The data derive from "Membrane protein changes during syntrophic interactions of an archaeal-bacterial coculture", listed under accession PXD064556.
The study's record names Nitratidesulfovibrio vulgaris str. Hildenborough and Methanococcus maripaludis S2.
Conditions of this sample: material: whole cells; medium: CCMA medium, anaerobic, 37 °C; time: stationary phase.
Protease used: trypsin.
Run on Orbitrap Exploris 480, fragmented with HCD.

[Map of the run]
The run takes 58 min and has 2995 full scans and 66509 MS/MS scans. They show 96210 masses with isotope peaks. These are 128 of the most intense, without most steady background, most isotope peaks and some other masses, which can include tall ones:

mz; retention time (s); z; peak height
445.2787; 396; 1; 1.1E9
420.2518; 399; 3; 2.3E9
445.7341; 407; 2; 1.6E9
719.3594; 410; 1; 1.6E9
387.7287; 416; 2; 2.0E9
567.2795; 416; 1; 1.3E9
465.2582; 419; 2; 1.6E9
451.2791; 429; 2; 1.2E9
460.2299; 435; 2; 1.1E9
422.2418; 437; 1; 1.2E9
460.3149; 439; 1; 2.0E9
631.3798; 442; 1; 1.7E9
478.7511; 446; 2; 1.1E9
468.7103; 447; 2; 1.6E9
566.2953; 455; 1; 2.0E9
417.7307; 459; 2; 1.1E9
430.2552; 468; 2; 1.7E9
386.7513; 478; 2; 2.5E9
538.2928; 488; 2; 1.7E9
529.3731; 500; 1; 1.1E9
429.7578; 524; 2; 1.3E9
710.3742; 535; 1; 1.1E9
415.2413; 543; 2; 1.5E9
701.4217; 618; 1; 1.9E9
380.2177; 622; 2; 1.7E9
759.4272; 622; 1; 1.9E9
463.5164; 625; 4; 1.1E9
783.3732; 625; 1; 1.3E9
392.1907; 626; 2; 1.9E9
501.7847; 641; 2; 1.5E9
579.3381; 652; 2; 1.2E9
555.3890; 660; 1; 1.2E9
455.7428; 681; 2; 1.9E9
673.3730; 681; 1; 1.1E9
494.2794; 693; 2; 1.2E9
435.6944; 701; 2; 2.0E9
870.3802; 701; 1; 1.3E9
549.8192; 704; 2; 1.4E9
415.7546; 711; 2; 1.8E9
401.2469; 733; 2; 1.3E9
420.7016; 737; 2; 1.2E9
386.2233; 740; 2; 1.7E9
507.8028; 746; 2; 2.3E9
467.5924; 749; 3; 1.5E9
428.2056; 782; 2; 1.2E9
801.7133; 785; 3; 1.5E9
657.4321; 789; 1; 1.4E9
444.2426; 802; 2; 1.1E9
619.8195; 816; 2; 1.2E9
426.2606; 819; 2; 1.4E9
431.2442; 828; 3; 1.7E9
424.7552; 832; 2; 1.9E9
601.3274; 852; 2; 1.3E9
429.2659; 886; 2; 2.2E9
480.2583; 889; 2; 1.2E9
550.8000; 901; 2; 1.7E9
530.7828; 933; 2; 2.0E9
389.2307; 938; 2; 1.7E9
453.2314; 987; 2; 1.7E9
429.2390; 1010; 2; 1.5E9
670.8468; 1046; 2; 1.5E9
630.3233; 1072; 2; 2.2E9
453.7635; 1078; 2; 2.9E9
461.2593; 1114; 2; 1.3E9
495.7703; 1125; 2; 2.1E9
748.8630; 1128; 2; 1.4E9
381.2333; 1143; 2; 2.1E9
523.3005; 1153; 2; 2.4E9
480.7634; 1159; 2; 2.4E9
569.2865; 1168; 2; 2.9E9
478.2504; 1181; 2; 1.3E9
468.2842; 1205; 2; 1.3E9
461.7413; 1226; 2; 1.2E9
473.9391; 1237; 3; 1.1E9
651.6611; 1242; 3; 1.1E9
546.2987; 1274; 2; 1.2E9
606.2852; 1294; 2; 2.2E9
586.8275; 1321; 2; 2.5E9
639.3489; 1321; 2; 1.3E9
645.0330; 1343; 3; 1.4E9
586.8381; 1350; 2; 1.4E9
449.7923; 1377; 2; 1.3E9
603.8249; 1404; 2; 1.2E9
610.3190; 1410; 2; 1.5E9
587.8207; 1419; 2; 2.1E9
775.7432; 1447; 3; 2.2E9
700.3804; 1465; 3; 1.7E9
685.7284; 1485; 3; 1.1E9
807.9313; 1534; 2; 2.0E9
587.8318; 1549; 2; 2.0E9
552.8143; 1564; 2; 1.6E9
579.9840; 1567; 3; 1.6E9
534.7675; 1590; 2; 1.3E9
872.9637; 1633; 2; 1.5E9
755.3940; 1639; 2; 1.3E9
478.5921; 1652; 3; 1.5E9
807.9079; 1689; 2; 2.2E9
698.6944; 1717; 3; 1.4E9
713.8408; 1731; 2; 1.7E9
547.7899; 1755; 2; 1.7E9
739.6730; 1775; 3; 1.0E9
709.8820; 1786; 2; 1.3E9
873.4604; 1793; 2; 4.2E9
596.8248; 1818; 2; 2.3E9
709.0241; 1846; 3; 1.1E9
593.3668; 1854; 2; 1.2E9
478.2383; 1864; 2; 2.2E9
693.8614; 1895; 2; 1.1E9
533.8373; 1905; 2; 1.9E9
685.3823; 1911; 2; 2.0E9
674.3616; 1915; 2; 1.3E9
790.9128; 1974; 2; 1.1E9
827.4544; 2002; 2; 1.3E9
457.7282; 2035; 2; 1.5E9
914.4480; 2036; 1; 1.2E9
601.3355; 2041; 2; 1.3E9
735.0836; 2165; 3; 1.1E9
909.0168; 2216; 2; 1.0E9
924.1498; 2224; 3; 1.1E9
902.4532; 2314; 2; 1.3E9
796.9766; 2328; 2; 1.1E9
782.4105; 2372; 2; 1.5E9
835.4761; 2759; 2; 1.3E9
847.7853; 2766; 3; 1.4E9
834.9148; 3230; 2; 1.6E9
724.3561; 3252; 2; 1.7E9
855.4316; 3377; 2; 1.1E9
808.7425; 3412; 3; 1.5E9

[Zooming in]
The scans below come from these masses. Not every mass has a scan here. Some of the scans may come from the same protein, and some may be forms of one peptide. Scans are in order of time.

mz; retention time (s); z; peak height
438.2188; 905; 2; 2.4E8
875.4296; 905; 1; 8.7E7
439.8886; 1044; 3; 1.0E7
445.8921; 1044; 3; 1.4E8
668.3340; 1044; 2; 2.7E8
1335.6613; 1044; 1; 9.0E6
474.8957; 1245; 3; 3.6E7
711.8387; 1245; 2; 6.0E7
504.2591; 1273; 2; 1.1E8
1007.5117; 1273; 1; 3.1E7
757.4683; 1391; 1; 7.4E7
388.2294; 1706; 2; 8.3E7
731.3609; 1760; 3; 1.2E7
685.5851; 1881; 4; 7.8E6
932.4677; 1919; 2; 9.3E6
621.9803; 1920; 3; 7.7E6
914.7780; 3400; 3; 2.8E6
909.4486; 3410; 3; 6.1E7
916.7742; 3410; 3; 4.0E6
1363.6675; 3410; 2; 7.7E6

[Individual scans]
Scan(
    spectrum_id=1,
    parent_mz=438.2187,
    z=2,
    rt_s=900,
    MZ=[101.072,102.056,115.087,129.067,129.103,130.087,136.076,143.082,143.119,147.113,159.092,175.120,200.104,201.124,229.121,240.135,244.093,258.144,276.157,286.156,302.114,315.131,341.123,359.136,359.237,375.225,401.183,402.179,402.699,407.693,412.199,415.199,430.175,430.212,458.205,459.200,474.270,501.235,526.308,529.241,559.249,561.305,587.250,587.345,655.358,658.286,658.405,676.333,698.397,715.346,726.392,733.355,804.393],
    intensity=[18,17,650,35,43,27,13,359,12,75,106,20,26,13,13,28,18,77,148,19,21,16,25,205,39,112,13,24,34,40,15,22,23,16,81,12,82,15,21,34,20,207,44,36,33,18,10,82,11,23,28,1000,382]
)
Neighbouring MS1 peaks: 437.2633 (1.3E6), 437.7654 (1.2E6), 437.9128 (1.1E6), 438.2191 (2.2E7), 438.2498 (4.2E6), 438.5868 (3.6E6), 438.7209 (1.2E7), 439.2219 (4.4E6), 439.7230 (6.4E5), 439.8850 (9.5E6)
Peak labels: 147.113 [y1 +K], 276.157 [y2 +E], 375.225 [y3 +V], 561.305 [y4 +W], 676.333 [y5 +D], 733.355 [y6 +G], 804.393 [y7 +A], 402.699 [y7^2+], 143.082 [b2 +AA], 200.104 [b3 +G], 315.131 [b4 +D], 129.103 [y1-H2O], 130.087 [y1-NH3], 258.144 [y2-H2O], 715.346 [y6-H2O], 115.087 [a2], 101.072 [int AG-CO], 129.067 [int AG], 201.124 [int VE-CO], 229.121 [int VE], 244.093 [int AGD], 286.156 [int WV], 302.114 [int DW], 359.136 [int GDW], 401.183 [int DWV], 415.199 [int WVE], 430.175 [int AGDW], 458.205 [int GDWV], 102.056 [Imm-E], 159.092 [Imm-W]
Ranked matches:
1. AAGDWVEK, 99%

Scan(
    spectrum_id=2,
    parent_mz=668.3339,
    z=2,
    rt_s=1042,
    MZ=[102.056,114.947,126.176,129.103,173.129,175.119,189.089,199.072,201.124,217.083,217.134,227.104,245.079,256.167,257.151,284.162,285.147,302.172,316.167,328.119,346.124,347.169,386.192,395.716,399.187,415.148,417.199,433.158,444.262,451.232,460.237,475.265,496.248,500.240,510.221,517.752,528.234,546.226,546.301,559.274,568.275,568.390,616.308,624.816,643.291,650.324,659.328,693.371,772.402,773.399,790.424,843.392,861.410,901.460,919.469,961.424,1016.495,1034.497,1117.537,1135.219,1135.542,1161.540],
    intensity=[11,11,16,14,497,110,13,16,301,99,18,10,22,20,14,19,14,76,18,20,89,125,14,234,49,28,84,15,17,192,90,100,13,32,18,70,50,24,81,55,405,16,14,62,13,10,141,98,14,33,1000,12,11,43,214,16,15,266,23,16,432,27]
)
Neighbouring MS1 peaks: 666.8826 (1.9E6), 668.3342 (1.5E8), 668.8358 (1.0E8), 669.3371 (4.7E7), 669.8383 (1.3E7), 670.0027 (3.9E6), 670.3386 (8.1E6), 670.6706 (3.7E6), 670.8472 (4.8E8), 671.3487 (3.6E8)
Peak labels: 175.119 [y1 +R], 347.169 [y3 +GD], 475.265 [y4 +K], 546.301 [y5 +A], 693.371 [y6 +F], 790.424 [y7 +P], 395.716 [y7^2+], 919.469 [y8 +E], 460.237 [y8^2+], 1034.497 [y9 +D], 517.752 [y9^2+], 1135.542 [y10 +T], 568.275 [y10^2+], 624.816 [y11^2+ +L], 201.124 [b2 +SL], 302.172 [b3 +T], 417.199 [b4 +D], 643.291 [b6 +EP], 861.410 [b8 +FA], 1161.540 [b11 +KGD], 773.399 [y7-NH3], 901.460 [y8-H2O], 451.232 [y8-H2O^2+], 1117.537 [y10-H2O], 559.274 [y10-H2O^2+], 616.308 [y11-NH3^2+], 284.162 [b3-H2O], 399.187 [b4-H2O], 528.234 [b5-H2O], 843.392 [b8-H2O], 173.129 [a2], 659.328 [precursor-H2O^2+], 189.089 [int TD-CO], 199.072 [int TD-H2O], 217.083 [int TD], 227.104 [int EP], 245.079 [int DE], 316.167 [int PFA], 346.124 [int TDE], 444.262 [int PFAK], 102.056 [Imm-E]
Ranked matches:
1. SLTDEPFAKGDR, 99%

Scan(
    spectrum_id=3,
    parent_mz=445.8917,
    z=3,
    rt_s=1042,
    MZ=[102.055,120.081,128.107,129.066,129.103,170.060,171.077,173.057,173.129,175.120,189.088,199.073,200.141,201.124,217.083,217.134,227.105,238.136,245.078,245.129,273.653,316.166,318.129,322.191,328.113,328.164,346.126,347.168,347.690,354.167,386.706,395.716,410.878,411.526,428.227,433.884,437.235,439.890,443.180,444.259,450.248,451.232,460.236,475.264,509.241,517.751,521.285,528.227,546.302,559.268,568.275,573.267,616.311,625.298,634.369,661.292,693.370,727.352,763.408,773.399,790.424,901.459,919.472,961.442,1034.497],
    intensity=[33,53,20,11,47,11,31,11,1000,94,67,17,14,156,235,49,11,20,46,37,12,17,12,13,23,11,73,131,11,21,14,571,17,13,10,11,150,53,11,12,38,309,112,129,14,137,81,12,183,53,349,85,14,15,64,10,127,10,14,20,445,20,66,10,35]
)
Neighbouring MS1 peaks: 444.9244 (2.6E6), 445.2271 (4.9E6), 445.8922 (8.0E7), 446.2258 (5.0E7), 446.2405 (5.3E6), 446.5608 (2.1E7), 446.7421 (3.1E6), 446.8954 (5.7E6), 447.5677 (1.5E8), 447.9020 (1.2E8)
Same neutral mass as scan 2, in a different charge state and at about the same time. Shared peaks include that scan's y6, y7, y7^2+, y8, y8^2+, y9, y9^2+ and y10^2+.
Peak labels: 175.120 [y1 +R], 347.168 [y3 +GD], 475.264 [y4 +K], 238.136 [y4^2+], 546.302 [y5 +A], 273.653 [y5^2+], 693.370 [y6 +F], 790.424 [y7 +P], 395.716 [y7^2+], 919.472 [y8 +E], 460.236 [y8^2+], 1034.497 [y9 +D], 517.751 [y9^2+], 568.275 [y10^2+ +T], 201.124 [b2 +SL], 773.399 [y7-NH3], 386.706 [y7-H2O^2+], 901.459 [y8-H2O], 451.232 [y8-H2O^2+], 509.241 [y9-NH3^2+], 559.268 [y10-H2O^2+], 528.227 [b5-H2O], 173.129 [a2], 439.890 [precursor-H2O^3+], 173.057 [int GD], 189.088 [int TD-CO], 199.073 [int TD-H2O], 200.141 [int AK], 217.083 [int TD], 217.134 [int PF-CO], 227.105 [int EP], 245.078 [int DE], 245.129 [int PF], 316.166 [int PFA], 328.113 [int TDE-H2O], 346.126 [int TDE], 443.180 [int TDEP], 444.259 [int PFAK], 616.311 [int PFAKGD], 102.055 [Imm-E], 120.081 [Imm-F]
Ranked matches:
1. SLTDEPFAKGDR, 99%

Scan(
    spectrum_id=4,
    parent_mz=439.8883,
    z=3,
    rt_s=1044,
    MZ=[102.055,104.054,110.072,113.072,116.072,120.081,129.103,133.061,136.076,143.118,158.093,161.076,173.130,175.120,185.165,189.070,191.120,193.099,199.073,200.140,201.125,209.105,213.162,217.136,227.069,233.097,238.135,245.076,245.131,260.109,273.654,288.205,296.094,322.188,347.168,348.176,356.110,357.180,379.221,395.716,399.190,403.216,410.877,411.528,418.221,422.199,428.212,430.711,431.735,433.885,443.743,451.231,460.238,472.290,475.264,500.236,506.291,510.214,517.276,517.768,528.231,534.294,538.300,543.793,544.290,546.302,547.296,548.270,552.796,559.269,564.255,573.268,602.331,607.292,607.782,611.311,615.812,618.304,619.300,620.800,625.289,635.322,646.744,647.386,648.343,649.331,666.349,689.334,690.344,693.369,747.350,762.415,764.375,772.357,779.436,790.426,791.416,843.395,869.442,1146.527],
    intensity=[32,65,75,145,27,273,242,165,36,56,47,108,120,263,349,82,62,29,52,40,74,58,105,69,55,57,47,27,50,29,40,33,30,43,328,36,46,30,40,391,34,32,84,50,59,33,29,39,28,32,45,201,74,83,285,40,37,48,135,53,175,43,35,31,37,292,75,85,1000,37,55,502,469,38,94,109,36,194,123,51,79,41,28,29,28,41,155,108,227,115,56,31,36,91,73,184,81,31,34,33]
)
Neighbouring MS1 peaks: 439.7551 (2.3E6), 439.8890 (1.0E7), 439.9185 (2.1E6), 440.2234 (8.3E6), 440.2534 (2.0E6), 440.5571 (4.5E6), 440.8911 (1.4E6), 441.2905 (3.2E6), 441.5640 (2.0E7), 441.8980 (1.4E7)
Peak labels: 175.120 [y1 +R], 347.168 [y3 +GD], 475.264 [y4 +K], 238.135 [y4^2+], 546.302 [y5 +A], 273.654 [y5^2+], 693.369 [y6 +F], 790.426 [y7 +P], 395.716 [y7^2+], 460.238 [y8^2+ +E], 559.269 [y10^2+ +T(-18.01)D], 615.812 [y11^2+ +L], 410.877 [y11^3+], 201.125 [b2 +SL], 399.190 [b4 +T(-18.01)D], 528.231 [b5 +E], 625.289 [b6 +P], 772.357 [b7 +F], 843.395 [b8 +A], 158.093 [y1-NH3], 451.231 [y8-H2O^2+], 607.292 [y11-NH3^2+], 510.214 [b5-H2O], 173.130 [a2], 500.236 [a5], 433.885 [precursor-H2O^3+], 102.055 [Imm-E], 120.081 [Imm-F]
Ranked matches:
1. SLT(-18.01)DEPFAKGDR, 40%
2. SLTD(-18.01)EPFAKGDR, 25%
3. SLTDE(-18.01)PFAKGDR, 25%

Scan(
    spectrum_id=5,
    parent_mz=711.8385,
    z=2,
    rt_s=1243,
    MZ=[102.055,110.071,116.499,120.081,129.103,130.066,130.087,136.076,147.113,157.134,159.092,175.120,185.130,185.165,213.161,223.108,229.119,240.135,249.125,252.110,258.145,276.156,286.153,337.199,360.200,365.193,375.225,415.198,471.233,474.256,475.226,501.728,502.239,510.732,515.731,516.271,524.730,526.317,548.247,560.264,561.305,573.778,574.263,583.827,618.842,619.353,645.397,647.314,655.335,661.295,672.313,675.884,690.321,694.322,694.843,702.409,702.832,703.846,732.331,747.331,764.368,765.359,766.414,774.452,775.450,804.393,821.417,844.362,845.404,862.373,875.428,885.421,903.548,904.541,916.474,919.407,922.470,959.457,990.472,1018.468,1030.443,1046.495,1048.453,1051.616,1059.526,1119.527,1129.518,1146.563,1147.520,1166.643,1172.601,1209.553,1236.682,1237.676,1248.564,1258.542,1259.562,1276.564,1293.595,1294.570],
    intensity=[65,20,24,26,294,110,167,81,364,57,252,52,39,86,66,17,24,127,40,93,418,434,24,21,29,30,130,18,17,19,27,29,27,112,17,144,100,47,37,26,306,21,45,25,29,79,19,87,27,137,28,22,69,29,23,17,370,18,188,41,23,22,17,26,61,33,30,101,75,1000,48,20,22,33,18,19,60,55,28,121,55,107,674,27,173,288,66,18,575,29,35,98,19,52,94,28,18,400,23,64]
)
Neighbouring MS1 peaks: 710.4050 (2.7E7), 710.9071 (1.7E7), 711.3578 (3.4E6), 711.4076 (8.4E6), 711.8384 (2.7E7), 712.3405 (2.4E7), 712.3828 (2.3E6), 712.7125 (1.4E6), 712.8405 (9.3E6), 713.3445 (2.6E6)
Relative to scan 1, this peptide measures about 547.24 Da heavier. Recurring here: that scan's y1, y2, y3, y4 and y7. Moved by the same mass: scan 1's b2 to 690.321 (b6 here), b4 to 862.373 (b8 here).
Peak labels: 147.113 [y1 +K], 276.156 [y2 +E], 375.225 [y3 +V], 561.305 [y4 +W], 804.393 [y7 +AGD], 875.428 [y8 +A], 516.271 [y9^2+ +R], 1146.563 [y10 +D], 573.778 [y10^2+], 647.314 [y11^2+ +F], 548.247 [b4], 690.321 [b6 +AA], 862.373 [b8 +GD], 1048.453 [b9 +W], 524.730 [b9^2+], 1147.520 [b10 +V], 574.263 [b10^2+], 1276.564 [b11 +E], 129.103 [y1-H2O], 130.087 [y1-NH3], 258.145 [y2-H2O], 672.313 [b6-H2O], 844.362 [b8-H2O], 1030.443 [b9-H2O], 1129.518 [b10-H2O], 1258.542 [b11-H2O], 102.055 [a1], 249.125 [a2], 1119.527 [a10], 1248.564 [a11], 702.832 [precursor-H2O^2+], 229.119 [int VE], 286.153 [int WV], 415.198 [int WVE], 120.081 [Imm-F], 159.092 [Imm-W]
Ranked matches:
1. EFDRAAGDWVEK, 99%

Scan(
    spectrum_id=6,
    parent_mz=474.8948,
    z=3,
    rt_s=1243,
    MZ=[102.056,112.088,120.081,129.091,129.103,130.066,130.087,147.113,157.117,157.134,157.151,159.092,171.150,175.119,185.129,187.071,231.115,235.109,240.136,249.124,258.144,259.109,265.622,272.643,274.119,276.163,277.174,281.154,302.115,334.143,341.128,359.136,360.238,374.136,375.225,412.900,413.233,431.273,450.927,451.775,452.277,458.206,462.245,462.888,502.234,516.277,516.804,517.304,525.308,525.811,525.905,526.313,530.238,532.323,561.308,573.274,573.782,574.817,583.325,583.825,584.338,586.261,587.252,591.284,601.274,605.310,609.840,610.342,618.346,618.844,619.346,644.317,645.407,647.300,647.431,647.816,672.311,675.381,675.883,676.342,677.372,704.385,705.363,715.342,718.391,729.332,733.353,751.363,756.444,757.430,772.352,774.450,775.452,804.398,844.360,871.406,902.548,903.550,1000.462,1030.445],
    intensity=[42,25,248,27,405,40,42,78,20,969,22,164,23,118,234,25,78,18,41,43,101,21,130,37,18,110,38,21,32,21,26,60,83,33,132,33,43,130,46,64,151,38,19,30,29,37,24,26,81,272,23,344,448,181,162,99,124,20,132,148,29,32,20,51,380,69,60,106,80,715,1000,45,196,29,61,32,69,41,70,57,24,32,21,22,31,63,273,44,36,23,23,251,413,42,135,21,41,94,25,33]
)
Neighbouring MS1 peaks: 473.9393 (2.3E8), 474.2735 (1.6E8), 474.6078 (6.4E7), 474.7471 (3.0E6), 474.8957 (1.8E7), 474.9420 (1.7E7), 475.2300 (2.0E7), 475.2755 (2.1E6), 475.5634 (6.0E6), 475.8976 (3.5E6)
The same neutral mass as scan 5, at another charge and at about the same time. The peaks in common include that scan's y1, y3, y4, y7, y9^2+ and y10^2+.
Peak labels: 147.113 [y1 +K], 375.225 [y3 +VE], 561.308 [y4 +W], 281.154 [y4^2+], 676.342 [y5 +D], 733.353 [y6 +G], 804.398 [y7 +A], 516.277 [y9^2+ +RA], 573.782 [y10^2+ +D], 129.103 [y1-H2O], 130.087 [y1-NH3], 258.144 [y2-H2O], 130.066 [y2-NH3^2+], 272.643 [y4-NH3^2+], 715.342 [y6-H2O], 259.109 [b2-H2O], 374.136 [b3-H2O], 530.238 [b4-H2O], 265.622 [b4-H2O^2+], 601.274 [b5-H2O], 672.311 [b6-H2O], 729.332 [b7-H2O], 844.360 [b8-H2O], 1030.445 [b9-H2O], 102.056 [a1], 249.124 [a2], 359.136 [int GDW], 458.206 [int GDWV], 112.088 [Imm-R-NH3], 120.081 [Imm-F], 159.092 [Imm-W]
Ranked matches:
1. EFDRAAGDWVEK, 99%
Apparently also in the isolation window: AIADFKELTAGKR [z=3] - 175.119 [y1], 185.129 [b2], 360.238 [y3], 431.273 [y4], 532.323 [y5], 645.407 [y6], 774.450 [y7], 902.548 [y8]

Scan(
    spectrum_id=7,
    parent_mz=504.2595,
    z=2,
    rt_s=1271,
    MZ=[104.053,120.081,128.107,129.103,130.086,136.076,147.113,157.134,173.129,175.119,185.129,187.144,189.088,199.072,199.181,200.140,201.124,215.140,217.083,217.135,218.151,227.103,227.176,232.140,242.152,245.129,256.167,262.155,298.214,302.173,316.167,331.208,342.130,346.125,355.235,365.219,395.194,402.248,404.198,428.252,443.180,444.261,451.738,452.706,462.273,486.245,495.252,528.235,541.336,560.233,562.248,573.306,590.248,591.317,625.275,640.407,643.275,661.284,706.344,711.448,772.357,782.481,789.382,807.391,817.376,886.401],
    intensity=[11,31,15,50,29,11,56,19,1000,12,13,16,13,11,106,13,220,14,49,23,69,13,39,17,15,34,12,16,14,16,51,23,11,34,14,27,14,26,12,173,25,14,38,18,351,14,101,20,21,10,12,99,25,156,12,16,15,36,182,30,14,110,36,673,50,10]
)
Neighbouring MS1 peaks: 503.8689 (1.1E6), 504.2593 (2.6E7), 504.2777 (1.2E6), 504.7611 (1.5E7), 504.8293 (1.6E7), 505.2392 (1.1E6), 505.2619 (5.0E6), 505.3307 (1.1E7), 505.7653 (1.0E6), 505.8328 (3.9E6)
Relative to scan 2, this peptide measures about 328.15 Da lighter. Recurring here: scan 2's b2 and b3. Moved by the same mass: that scan's y4 to 147.113 (y1 here), y5 to 218.151 (y2 here), y6 to 365.219 (y3 here), y7 to 462.273 (y4 here), y8 to 591.317 (y5 here).
Peak labels: 147.113 [y1 +K], 218.151 [y2 +A], 365.219 [y3 +F], 462.273 [y4 +P], 591.317 [y5 +E], 706.344 [y6 +D], 807.391 [y7 +T], 404.198 [y7^2+], 201.124 [b2 +SL], 302.173 [b3 +T], 129.103 [y1-H2O], 130.086 [y1-NH3], 200.140 [y2-H2O], 444.261 [y4-H2O], 573.306 [y5-H2O], 789.382 [y7-H2O], 395.194 [y7-H2O^2+], 451.738 [y8-H2O^2+], 528.235 [b5-H2O], 772.357 [b7-H2O], 173.129 [a2], 495.252 [precursor-H2O^2+], 187.144 [int LT-CO], 189.088 [int TD-CO], 199.072 [int TD-H2O], 215.140 [int LT], 217.083 [int TD], 217.135 [int PF-CO], 227.103 [int EP], 245.129 [int PF], 316.167 [int PFA], 342.130 [int DEP], 346.125 [int TDE], 443.180 [int TDEP], 120.081 [Imm-F]
Ranked matches:
1. SLTDEPFAK, 99%
Apparently also in the isolation window: IIAAVIPPSK [z=2] - 227.176 [b2], 298.214 [b3], 428.252 [y4], 541.336 [y5], 640.407 [y6], 782.481 [y8]

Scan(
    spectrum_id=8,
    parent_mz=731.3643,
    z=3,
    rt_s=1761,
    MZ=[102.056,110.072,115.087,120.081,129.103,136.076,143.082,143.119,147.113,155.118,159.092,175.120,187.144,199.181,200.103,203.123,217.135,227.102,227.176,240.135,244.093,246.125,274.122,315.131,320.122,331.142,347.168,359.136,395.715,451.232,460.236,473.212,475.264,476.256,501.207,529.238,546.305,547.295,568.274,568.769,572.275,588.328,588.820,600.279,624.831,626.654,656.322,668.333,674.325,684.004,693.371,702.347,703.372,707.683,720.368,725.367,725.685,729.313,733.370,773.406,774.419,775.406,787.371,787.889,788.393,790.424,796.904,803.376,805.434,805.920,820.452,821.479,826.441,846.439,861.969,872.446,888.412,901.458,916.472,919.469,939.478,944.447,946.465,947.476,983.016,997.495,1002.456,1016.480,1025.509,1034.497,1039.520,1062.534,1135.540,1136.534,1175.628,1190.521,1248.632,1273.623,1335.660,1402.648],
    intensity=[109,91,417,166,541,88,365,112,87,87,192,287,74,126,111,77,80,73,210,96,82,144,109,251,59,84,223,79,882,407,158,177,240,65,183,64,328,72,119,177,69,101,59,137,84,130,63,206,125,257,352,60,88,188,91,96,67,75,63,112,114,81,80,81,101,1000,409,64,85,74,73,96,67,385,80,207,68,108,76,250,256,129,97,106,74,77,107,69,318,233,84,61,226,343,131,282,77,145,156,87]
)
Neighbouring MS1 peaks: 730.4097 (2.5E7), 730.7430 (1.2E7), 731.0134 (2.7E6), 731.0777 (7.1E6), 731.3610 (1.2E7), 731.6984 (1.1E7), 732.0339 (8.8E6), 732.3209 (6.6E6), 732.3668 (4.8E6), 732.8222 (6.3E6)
Compared with scan 3, this peptide measures about 856.42 Da heavier. Shared peaks include scan 3's y5, y6, y7, y7^2+, y8, y8^2+, y9 and y10^2+.
Peak labels: 175.120 [y1 +R], 347.168 [y3 +GD], 475.264 [y4 +K], 546.305 [y5 +A], 693.371 [y6 +F], 790.424 [y7 +P], 395.715 [y7^2+], 919.469 [y8 +E], 460.236 [y8^2+], 1034.497 [y9 +D], 1135.540 [y10 +T], 568.274 [y10^2+], 1248.632 [y11 +L], 1335.660 [y12 +S], 668.333 [y12^2+], 796.904 [y14^2+ +EK], 846.439 [y15^2+ +V], 939.478 [y16^2+ +W], 1025.509 [y18^2+ +GD], 684.004 [y18^3+], 707.683 [y19^3+ +A], 143.082 [b2 +AA], 200.103 [b3 +G], 315.131 [b4 +D], 501.207 [b5 +W], 600.279 [b6 +V], 729.313 [b7 +E], 944.447 [b9 +KS], 1273.623 [b12 +LTD], 1402.648 [b13 +E], 773.406 [y7-NH3], 901.458 [y8-H2O], 451.232 [y8-H2O^2+], 1016.480 [y9-H2O], 787.889 [y14-H2O^2+], 788.393 [y14-NH3^2+], 1039.520 [b10-H2O], 115.087 [a2], 725.367 [precursor-H2O^3+], 725.685 [precursor-NH3^3+], 227.102 [int EP], 244.093 [int AGD], 359.136 [int GDW], 102.056 [Imm-E], 120.081 [Imm-F], 159.092 [Imm-W]
Ranked matches:
1. AAGDWVEKSLTDEPFAKGDR, 99%

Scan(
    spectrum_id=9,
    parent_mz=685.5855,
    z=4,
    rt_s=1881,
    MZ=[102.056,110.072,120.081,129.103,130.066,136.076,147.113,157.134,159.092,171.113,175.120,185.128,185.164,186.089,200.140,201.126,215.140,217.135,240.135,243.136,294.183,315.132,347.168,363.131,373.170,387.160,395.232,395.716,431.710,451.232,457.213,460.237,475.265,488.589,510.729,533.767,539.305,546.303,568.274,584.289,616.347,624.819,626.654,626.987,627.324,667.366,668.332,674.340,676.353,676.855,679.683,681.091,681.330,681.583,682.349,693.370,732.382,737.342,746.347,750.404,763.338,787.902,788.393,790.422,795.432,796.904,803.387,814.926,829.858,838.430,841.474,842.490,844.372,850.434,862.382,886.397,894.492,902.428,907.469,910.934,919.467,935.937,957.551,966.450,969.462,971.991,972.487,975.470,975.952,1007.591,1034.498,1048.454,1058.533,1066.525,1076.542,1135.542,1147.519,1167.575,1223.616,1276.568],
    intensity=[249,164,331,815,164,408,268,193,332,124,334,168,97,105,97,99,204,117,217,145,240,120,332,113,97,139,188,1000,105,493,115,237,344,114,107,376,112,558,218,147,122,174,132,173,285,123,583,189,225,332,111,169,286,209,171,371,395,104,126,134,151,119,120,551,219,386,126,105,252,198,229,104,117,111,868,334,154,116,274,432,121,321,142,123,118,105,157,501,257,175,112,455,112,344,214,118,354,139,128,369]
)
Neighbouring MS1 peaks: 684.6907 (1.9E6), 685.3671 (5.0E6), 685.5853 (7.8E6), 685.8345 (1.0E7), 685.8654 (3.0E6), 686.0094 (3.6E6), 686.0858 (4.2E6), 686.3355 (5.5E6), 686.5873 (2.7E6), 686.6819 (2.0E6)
Compared with scan 8, this peptide measures about 547.24 Da heavier. Recurring here: that scan's y7^2+, y8, y8^2+, y9, y10, y10^2+, y12^2+ and y14^2+. Shifted by that mass: scan 8's b4 to 862.382 (b8 here), b5 to 1048.454 (b9 here), b6 to 1147.519 (b10 here), b7 to 1276.568 (b11 here).
Peak labels: 175.120 [y1 +R], 347.168 [y3 +GD], 475.265 [y4 +K], 159.092 [y4^3+], 546.303 [y5 +A], 693.370 [y6 +F], 790.422 [y7 +P], 395.716 [y7^2+], 919.467 [y8 +E], 460.237 [y8^2+], 1034.498 [y9 +D], 1135.542 [y10 +T], 568.274 [y10^2+], 624.819 [y11^2+ +L], 668.332 [y12^2+ +S], 732.382 [y13^2+ +K], 488.589 [y13^3+], 796.904 [y14^2+ +E], 626.654 [y16^3+ +WV], 862.382 [b8], 1048.454 [b9 +W], 1147.519 [b10 +V], 1276.568 [b11 +E], 746.347 [b13^2+ +KS], 910.934 [b16^2+ +LTD], 451.232 [y8-H2O^2+], 787.902 [y14-H2O^2+], 788.393 [y14-NH3^2+], 737.342 [b13-H2O^2+], 966.450 [b17-H2O^2+], 102.056 [a1], 681.330 [precursor-NH3^4+], 200.140 [int AK], 201.126 [int SL], 215.140 [int LT], 315.132 [int AAGD], 120.081 [Imm-F], 626.987 [y16^3+ iso1], 627.324 [y16^3+ iso2], 681.583 [precursor-NH3^4+ iso1]
Ranked matches:
1. EFDRAAGDWVEKSLTDEPFAKGDR, 99%

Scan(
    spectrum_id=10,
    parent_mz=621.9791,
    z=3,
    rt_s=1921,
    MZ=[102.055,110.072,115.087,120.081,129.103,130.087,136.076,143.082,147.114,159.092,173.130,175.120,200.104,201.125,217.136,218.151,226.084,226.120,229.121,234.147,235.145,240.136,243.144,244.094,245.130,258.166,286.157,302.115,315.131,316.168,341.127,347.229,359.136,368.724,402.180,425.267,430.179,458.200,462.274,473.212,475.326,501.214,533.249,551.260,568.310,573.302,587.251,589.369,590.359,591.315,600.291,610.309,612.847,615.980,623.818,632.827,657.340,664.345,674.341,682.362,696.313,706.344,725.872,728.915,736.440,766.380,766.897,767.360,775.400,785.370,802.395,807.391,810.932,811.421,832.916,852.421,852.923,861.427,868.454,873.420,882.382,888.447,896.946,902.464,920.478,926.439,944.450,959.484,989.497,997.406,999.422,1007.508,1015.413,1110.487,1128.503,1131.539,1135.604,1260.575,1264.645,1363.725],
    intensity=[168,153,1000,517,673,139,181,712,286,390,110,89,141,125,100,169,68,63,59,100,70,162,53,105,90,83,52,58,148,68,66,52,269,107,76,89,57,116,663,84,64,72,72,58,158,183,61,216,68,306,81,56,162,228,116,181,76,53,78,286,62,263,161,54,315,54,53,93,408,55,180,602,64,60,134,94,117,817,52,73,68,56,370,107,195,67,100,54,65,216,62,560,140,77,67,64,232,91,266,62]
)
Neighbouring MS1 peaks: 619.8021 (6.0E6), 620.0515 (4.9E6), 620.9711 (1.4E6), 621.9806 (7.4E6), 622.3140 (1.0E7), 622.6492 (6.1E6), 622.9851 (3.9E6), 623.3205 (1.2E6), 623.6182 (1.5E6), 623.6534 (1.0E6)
Against scan 8, the neutral mass is about 328.16 Da lighter. The peaks in common include that scan's b2, b3, b4, b5 and b9. Shifted by that mass: scan 8's y4 to 147.114 (y1 here), y5 to 218.151 (y2 here), y7 to 462.274 (y4 here), y8 to 591.315 (y5 here), y9 to 706.344 (y6 here).
Peak labels: 147.114 [y1 +K], 218.151 [y2 +A], 462.274 [y4 +PF], 591.315 [y5 +E], 706.344 [y6 +D], 807.391 [y7 +T], 920.478 [y8 +L], 1007.508 [y9 +S], 1135.604 [y10 +K], 568.310 [y10^2+], 1264.645 [y11 +E], 632.827 [y11^2+], 1363.725 [y12 +V], 682.362 [y12^2+], 775.400 [y13^2+ +W], 832.916 [y14^2+ +D], 861.427 [y15^2+ +G], 896.946 [y16^2+ +A], 143.082 [b2 +AA], 200.104 [b3 +G], 315.131 [b4 +D], 501.214 [b5 +W], 944.450 [b9], 129.103 [y1-H2O], 130.087 [y1-NH3], 201.125 [y2-NH3], 573.302 [y5-H2O], 902.464 [y8-H2O], 989.497 [y9-H2O], 623.818 [y11-H2O^2+], 852.421 [y15-H2O^2+], 926.439 [b9-H2O], 115.087 [a2], 615.980 [precursor-H2O^3+], 217.136 [int PF-CO], 229.121 [int VE], 244.094 [int AGD], 245.130 [int PF], 286.157 [int WV], 302.115 [int DW], 316.168 [int PFA], 359.136 [int GDW], 102.055 [Imm-E], 120.081 [Imm-F], 159.092 [Imm-W], 852.923 [y15-H2O^2+ iso1]
Ranked matches:
1. AAGDWVEKSLTDEPFAK, 99%

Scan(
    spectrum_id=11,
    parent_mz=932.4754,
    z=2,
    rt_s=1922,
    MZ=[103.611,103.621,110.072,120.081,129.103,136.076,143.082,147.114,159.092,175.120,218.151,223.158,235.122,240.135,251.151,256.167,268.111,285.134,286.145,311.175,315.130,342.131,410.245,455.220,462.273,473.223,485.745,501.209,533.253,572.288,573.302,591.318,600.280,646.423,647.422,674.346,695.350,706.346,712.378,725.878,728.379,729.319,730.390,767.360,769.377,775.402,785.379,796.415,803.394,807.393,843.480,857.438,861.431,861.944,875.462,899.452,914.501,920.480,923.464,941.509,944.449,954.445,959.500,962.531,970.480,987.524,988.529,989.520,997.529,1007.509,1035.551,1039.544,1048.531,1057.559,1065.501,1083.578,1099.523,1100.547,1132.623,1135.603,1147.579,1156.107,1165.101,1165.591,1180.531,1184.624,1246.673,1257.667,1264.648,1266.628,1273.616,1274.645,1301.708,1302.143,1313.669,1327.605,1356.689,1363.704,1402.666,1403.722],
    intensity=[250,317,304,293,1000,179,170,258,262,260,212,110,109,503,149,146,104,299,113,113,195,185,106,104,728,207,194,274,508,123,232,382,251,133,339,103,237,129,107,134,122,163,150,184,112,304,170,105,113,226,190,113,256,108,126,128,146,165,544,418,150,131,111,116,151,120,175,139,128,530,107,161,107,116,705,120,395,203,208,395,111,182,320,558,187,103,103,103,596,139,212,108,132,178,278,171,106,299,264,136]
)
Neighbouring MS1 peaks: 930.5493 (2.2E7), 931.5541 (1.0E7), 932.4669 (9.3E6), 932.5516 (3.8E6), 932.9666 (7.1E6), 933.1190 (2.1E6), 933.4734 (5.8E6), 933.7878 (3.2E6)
Same neutral mass as scan 10, at another charge and at about the same time. The peaks in common include scan 10's y7, y8, y9, y10, y11, y12, y13^2+ and y15^2+.
Peak labels: 147.114 [y1 +K], 218.151 [y2 +A], 462.273 [y4 +PF], 591.318 [y5 +E], 706.346 [y6 +D], 807.393 [y7 +T], 920.480 [y8 +L], 1007.509 [y9 +S], 1135.603 [y10 +K], 1264.648 [y11 +E], 1363.704 [y12 +V], 775.402 [y13^2+ +W], 861.431 [y15^2+ +GD], 143.082 [b2 +AA], 315.130 [b4 +GD], 501.209 [b5 +W], 600.280 [b6 +V], 729.319 [b7 +E], 944.449 [b9 +KS], 1273.616 [b12 +LTD], 1402.666 [b13 +E], 129.103 [y1-H2O], 573.302 [y5-H2O], 572.288 [a6], 923.464 [precursor-H2O^2+], 342.131 [int DEP], 120.081 [Imm-F], 159.092 [Imm-W]
Ranked matches:
1. AAGDWVEKSLTDEPFAK, 90%

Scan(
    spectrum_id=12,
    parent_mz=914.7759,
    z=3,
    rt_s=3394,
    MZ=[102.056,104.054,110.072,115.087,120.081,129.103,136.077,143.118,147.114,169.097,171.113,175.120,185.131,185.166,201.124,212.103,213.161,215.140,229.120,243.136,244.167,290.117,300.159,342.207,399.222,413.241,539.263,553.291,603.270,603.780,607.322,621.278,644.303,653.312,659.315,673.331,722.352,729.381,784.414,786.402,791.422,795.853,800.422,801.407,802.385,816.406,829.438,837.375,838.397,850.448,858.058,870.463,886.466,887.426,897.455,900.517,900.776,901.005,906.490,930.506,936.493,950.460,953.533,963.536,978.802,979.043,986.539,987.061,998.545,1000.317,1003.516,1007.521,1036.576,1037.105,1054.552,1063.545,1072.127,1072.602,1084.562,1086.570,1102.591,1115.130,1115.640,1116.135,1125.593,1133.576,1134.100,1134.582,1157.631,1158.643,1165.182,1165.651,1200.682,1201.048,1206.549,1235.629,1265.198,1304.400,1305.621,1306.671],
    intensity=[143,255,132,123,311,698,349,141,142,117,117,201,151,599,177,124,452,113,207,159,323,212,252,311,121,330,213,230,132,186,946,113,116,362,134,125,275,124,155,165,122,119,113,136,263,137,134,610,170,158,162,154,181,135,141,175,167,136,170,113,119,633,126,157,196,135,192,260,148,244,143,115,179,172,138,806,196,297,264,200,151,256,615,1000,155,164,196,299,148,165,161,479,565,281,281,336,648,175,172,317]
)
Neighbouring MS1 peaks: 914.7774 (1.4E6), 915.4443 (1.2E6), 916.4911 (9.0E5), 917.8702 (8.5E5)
Peak labels: 175.120 [y1 +R], 607.322 [y5], 722.352 [y6 +D], 837.375 [y7 +D], 950.460 [y8 +I], 1063.545 [y9 +I], 1134.582 [y10 +A], 1235.629 [y11 +T], 1306.671 [y12 +A], 290.117 [b3 +AAM(+15.99)], 621.278 [b6 +MTV], 1206.549 [b11], 1305.621 [b12 +V], 603.270 [b6-H2O], 115.087 [a2], 342.207 [int ELV], 413.241 [int AIID], 102.056 [Imm-E], 104.054 [Imm-M], 136.077 [Imm-Y]
Ranked matches:
1. AAM(+15.99)MTVDELVEVMATAIIDDPAYTR, 90%
2. AAMM(+15.99)TVDELVEVMATAIIDDPAYTR, 10%

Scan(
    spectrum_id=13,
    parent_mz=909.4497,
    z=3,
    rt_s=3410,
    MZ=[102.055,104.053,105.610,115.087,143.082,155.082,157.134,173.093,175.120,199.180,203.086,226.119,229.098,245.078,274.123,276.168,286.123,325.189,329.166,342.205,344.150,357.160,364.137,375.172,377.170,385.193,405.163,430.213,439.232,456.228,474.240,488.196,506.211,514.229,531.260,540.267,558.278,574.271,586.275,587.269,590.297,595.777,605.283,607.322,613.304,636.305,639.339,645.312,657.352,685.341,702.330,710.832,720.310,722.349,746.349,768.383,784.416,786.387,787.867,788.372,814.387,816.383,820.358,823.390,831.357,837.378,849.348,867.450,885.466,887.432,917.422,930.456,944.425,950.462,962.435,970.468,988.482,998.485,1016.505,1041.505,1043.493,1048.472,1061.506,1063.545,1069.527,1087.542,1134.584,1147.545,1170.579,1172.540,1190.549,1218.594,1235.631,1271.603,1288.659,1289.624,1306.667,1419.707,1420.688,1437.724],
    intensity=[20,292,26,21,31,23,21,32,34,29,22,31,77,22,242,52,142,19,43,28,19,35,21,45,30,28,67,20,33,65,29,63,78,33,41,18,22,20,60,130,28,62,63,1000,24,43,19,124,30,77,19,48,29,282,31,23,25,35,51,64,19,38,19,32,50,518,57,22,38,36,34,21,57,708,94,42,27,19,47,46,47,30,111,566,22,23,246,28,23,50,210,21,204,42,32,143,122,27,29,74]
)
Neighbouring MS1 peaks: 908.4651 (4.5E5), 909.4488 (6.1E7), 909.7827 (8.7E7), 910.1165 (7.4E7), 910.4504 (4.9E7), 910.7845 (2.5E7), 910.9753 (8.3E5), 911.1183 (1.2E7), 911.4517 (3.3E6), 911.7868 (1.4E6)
Compared with scan 12, this peptide measures about 15.98 Da lighter. Recurring here: that scan's y5, y6, y7, y8, y9, y10, y11 and y12. Shifted by that mass: that scan's b11 to 1190.549, b12 to 1289.624.
Peak labels: 175.120 [y1 +R], 276.168 [y2 +T], 439.232 [y3 +Y], 607.322 [y5 +PA], 722.349 [y6 +D], 837.378 [y7 +D], 950.462 [y8 +I], 1063.545 [y9 +I], 1134.584 [y10 +A], 1235.631 [y11 +T], 1306.667 [y12 +A], 143.082 [b2 +AA], 274.123 [b3 +M], 405.163 [b4 +M], 506.211 [b5 +T], 605.283 [b6 +V], 720.310 [b7 +D], 849.348 [b8 +E], 962.435 [b9 +L], 1061.506 [b10 +V], 1190.549 [b11 +E], 1289.624 [b12 +V], 590.297 [y5-NH3], 820.358 [y7-NH3], 1218.594 [y11-NH3], 1288.659 [y12-H2O], 1419.707 [y13-H2O], 1420.688 [y13-NH3], 488.196 [b5-H2O], 587.269 [b6-H2O], 944.425 [b9-H2O], 1043.493 [b10-H2O], 1172.540 [b11-H2O], 1271.603 [b12-H2O], 115.087 [a2], 377.170 [a4], 155.082 [int AT-H2O], 173.093 [int AT], 203.086 [int AM], 245.078 [int DE], 342.205 [int ELV], 364.137 [int MMT], 375.172 [int MATA], 102.055 [Imm-E], 104.053 [Imm-M]
Ranked matches:
1. AAMMTVDELVEVMATAIIDDPAYTR, 99%

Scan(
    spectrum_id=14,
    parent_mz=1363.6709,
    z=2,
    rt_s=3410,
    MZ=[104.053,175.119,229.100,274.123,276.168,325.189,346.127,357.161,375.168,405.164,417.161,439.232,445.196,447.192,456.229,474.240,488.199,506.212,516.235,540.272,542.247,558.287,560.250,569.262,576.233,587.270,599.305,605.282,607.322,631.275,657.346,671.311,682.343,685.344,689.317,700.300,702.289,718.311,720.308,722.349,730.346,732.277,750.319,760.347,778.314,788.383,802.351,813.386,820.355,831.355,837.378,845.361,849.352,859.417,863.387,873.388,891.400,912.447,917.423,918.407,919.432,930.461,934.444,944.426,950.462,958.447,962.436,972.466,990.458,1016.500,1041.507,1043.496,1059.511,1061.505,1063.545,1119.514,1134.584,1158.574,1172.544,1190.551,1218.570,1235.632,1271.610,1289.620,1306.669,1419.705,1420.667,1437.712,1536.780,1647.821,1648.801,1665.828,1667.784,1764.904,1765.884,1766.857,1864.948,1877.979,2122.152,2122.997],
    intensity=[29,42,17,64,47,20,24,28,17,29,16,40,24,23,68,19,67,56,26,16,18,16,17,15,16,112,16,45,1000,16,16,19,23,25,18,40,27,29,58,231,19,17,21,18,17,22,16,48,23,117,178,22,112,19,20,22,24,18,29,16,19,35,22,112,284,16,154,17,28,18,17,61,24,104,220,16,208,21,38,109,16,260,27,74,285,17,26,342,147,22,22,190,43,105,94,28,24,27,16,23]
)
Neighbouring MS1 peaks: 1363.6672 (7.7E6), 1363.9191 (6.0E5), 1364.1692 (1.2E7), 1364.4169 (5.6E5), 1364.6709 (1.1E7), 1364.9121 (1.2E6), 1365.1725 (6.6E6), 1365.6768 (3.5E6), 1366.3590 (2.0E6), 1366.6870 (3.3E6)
The same neutral mass as scan 13, at another charge and at about the same time. Recurring here: scan 13's y5, y6, y7, y8, y9, y10, y11 and y12.
Peak labels: 175.119 [y1 +R], 276.168 [y2 +T], 439.232 [y3 +Y], 607.322 [y5 +PA], 722.349 [y6 +D], 837.378 [y7 +D], 950.462 [y8 +I], 1063.545 [y9 +I], 1134.584 [y10 +A], 1235.632 [y11 +T], 1306.669 [y12 +A], 1437.712 [y13 +M], 1536.780 [y14 +V], 1665.828 [y15 +E], 1764.904 [y16 +V], 1877.979 [y17 +L], 274.123 [b3 +AAM], 405.164 [b4 +M], 506.212 [b5 +T], 605.282 [b6 +V], 720.308 [b7 +D], 849.352 [b8 +E], 962.436 [b9 +L], 1061.505 [b10 +V], 1190.551 [b11 +E], 1289.620 [b12 +V], 1420.667 [b13 +M], 820.355 [y7-NH3], 1419.705 [y13-H2O], 1647.821 [y15-H2O], 1648.801 [y15-NH3], 488.199 [b5-H2O], 587.270 [b6-H2O], 944.426 [b9-H2O], 1043.496 [b10-H2O], 1172.544 [b11-H2O], 1271.610 [b12-H2O], 934.444 [a9], 375.168 [int MATA], 445.196 [int TVDE], 447.192 [int MTVD], 104.053 [Imm-M]
Ranked matches:
1. AAMMTVDELVEVMATAIIDDPAYTR, 99%

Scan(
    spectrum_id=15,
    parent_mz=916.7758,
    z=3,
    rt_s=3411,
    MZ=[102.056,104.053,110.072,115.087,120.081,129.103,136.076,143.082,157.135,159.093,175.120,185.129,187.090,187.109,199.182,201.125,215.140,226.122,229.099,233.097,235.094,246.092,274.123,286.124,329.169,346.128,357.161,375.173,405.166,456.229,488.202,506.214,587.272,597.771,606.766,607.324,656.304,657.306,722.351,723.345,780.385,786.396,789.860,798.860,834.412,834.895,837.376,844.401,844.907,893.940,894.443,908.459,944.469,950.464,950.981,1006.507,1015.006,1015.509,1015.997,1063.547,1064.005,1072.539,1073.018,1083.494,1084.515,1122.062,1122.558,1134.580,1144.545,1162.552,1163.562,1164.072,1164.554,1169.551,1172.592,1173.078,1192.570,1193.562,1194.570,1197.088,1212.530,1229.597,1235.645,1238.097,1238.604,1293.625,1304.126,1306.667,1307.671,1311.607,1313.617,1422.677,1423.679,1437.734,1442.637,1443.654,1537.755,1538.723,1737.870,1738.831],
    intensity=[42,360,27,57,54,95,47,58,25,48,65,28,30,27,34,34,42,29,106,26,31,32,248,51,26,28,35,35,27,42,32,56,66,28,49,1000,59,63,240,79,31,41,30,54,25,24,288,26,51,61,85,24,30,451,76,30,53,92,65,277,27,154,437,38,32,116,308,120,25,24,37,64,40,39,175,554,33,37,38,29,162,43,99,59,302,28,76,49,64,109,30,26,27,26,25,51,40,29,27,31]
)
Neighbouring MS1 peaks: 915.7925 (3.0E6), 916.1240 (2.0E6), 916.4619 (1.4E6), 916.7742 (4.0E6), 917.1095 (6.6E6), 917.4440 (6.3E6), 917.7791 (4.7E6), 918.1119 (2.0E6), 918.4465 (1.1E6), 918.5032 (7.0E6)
Relative to scan 13, this peptide measures about 21.98 Da heavier. The peaks in common include scan 13's y5, y6, y7, y8, y9, y10, y11 and y12. Shifted by that mass: that scan's b11 to 1212.530, b12 to 1311.607.
Peak labels: 175.120 [y1 +R], 607.324 [y5], 722.351 [y6 +D], 837.376 [y7 +D], 950.464 [y8 +I], 1063.547 [y9 +I], 1134.580 [y10 +A], 1235.645 [y11 +T], 1306.667 [y12 +A], 1437.734 [y13 +M], 844.401 [y15^2+ +E(+21.98)V], 893.940 [y16^2+ +V], 1015.006 [y18^2+ +EL], 1122.062 [y20^2+ +VD], 1172.592 [y21^2+ +T], 1238.097 [y22^2+ +M], 143.082 [b2 +AA], 274.123 [b3 +M], 405.166 [b4 +M], 506.214 [b5 +T], 1212.530 [b11], 1311.607 [b12 +V], 1442.637 [b13 +M], 1006.507 [y18-NH3^2+], 1064.005 [y19-NH3^2+], 1163.562 [y21-H2O^2+], 1164.072 [y21-NH3^2+], 1229.597 [y22-NH3^2+], 488.202 [b5-H2O], 587.272 [b6-H2O], 115.087 [a2], 157.135 [int AI-CO], 185.129 [int AI], 201.125 [int TV], 233.097 [int MT], 375.173 [int MATA], 102.056 [Imm-E], 104.053 [Imm-M], 136.076 [Imm-Y], 844.907 [y15^2+ iso1], 894.443 [y16^2+ iso1], 1015.509 [y18^2+ iso1], 1307.671 [y12 iso1]
Ranked matches:
1. AAMMTVDELVEVMATAIIDDPAYTR and a sodium ion in place of a proton (+21.982 Da), position not fixed by the fragments, 90%

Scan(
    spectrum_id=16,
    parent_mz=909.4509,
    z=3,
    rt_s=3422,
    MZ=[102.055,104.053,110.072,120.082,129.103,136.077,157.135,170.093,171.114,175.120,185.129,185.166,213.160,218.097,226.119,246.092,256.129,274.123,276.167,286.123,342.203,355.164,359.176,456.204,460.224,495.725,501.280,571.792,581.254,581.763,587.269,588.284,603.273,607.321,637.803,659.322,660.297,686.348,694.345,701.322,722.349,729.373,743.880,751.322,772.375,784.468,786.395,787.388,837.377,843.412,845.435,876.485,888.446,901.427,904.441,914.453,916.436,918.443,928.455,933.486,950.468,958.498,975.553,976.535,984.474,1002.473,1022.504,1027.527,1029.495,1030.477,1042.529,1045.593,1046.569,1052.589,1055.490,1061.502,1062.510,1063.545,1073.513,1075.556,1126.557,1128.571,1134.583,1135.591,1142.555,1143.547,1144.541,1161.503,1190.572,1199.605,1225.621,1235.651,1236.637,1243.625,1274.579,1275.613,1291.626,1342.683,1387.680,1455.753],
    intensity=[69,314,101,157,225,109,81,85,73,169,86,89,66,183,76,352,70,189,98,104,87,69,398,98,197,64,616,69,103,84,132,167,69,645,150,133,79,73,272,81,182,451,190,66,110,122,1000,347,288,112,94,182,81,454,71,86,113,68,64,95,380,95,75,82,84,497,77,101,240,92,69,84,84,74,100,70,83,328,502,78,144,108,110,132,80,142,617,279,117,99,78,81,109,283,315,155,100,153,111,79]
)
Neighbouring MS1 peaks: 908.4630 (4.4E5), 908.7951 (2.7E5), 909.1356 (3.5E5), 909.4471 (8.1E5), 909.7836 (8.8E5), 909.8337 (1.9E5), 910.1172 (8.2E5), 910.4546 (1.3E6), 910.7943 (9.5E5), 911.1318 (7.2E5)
Same precursor as scan 13 and at about the same time. Recurring here: scan 13's y1, y2, y5, y6, y7, y8, y9 and y10.
Peak labels: 175.120 [y1 +R], 276.167 [y2 +T], 607.321 [y5 +PAY], 722.349 [y6 +D], 837.377 [y7 +D], 950.468 [y8 +I], 1063.545 [y9 +I], 1134.583 [y10 +A], 274.123 [b3 +AAM], 1061.502 [b10], 587.269 [b6-H2O], 102.055 [Imm-E], 104.053 [Imm-M], 136.077 [Imm-Y], 1062.510 [b10 iso1], 1135.591 [y10 iso1]
Ranked matches:
1. AAMMTVDELVEVMATAIIDDPAYTR, 90%

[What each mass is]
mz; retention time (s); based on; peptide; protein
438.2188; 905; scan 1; AAGDWVEK; phosphoenolpyruvate--glycerone phosphotransferase (Q72DF0)
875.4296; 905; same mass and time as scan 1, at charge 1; AAGDWVEK; phosphoenolpyruvate--glycerone phosphotransferase (Q72DF0)
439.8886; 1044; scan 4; SLT(-18.01)DEPFAKGDR (site uncertain); phosphoenolpyruvate--glycerone phosphotransferase (Q72DF0)
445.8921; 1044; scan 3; SLTDEPFAKGDR; phosphoenolpyruvate--glycerone phosphotransferase (Q72DF0)
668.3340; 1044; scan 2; SLTDEPFAKGDR; phosphoenolpyruvate--glycerone phosphotransferase (Q72DF0)
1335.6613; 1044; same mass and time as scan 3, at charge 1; SLTDEPFAKGDR; phosphoenolpyruvate--glycerone phosphotransferase (Q72DF0)
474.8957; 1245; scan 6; EFDRAAGDWVEK; phosphoenolpyruvate--glycerone phosphotransferase (Q72DF0)
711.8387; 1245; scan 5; EFDRAAGDWVEK; phosphoenolpyruvate--glycerone phosphotransferase (Q72DF0)
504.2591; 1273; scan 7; SLTDEPFAK; phosphoenolpyruvate--glycerone phosphotransferase (Q72DF0)
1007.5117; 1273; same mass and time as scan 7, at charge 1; SLTDEPFAK; phosphoenolpyruvate--glycerone phosphotransferase (Q72DF0)
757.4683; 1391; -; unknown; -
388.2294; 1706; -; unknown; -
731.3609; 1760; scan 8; AAGDWVEKSLTDEPFAKGDR; phosphoenolpyruvate--glycerone phosphotransferase (Q72DF0)
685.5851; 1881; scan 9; EFDRAAGDWVEKSLTDEPFAKGDR; phosphoenolpyruvate--glycerone phosphotransferase (Q72DF0)
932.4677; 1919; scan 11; AAGDWVEKSLTDEPFAK; phosphoenolpyruvate--glycerone phosphotransferase (Q72DF0)
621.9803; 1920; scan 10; AAGDWVEKSLTDEPFAK; phosphoenolpyruvate--glycerone phosphotransferase (Q72DF0)
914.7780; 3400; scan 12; AAM(+15.99)MTVDELVEVMATAIIDDPAYTR (site uncertain); phosphoenolpyruvate--glycerone phosphotransferase (Q72DF0)
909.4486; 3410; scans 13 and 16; AAMMTVDELVEVMATAIIDDPAYTR; phosphoenolpyruvate--glycerone phosphotransferase (Q72DF0)
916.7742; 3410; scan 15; AAMMTVDELVEVMATAIIDDPAYTR plus a sodium ion in place of a proton (+21.982 Da), site not determined; phosphoenolpyruvate--glycerone phosphotransferase (Q72DF0)
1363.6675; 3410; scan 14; AAMMTVDELVEVMATAIIDDPAYTR; phosphoenolpyruvate--glycerone phosphotransferase (Q72DF0)

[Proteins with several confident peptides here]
- Scans 1, 2, 3, 4, 5, 6, 7, 8, 9, 10, 11, 12, 13, 14, 15 and 16: 8 peptides of phosphoenolpyruvate--glycerone phosphotransferase (DVU_0979, Q72DF0, Nitratidesulfovibrio vulgaris). These scans cover residues 225-249 and 253-276 of its 354 residues.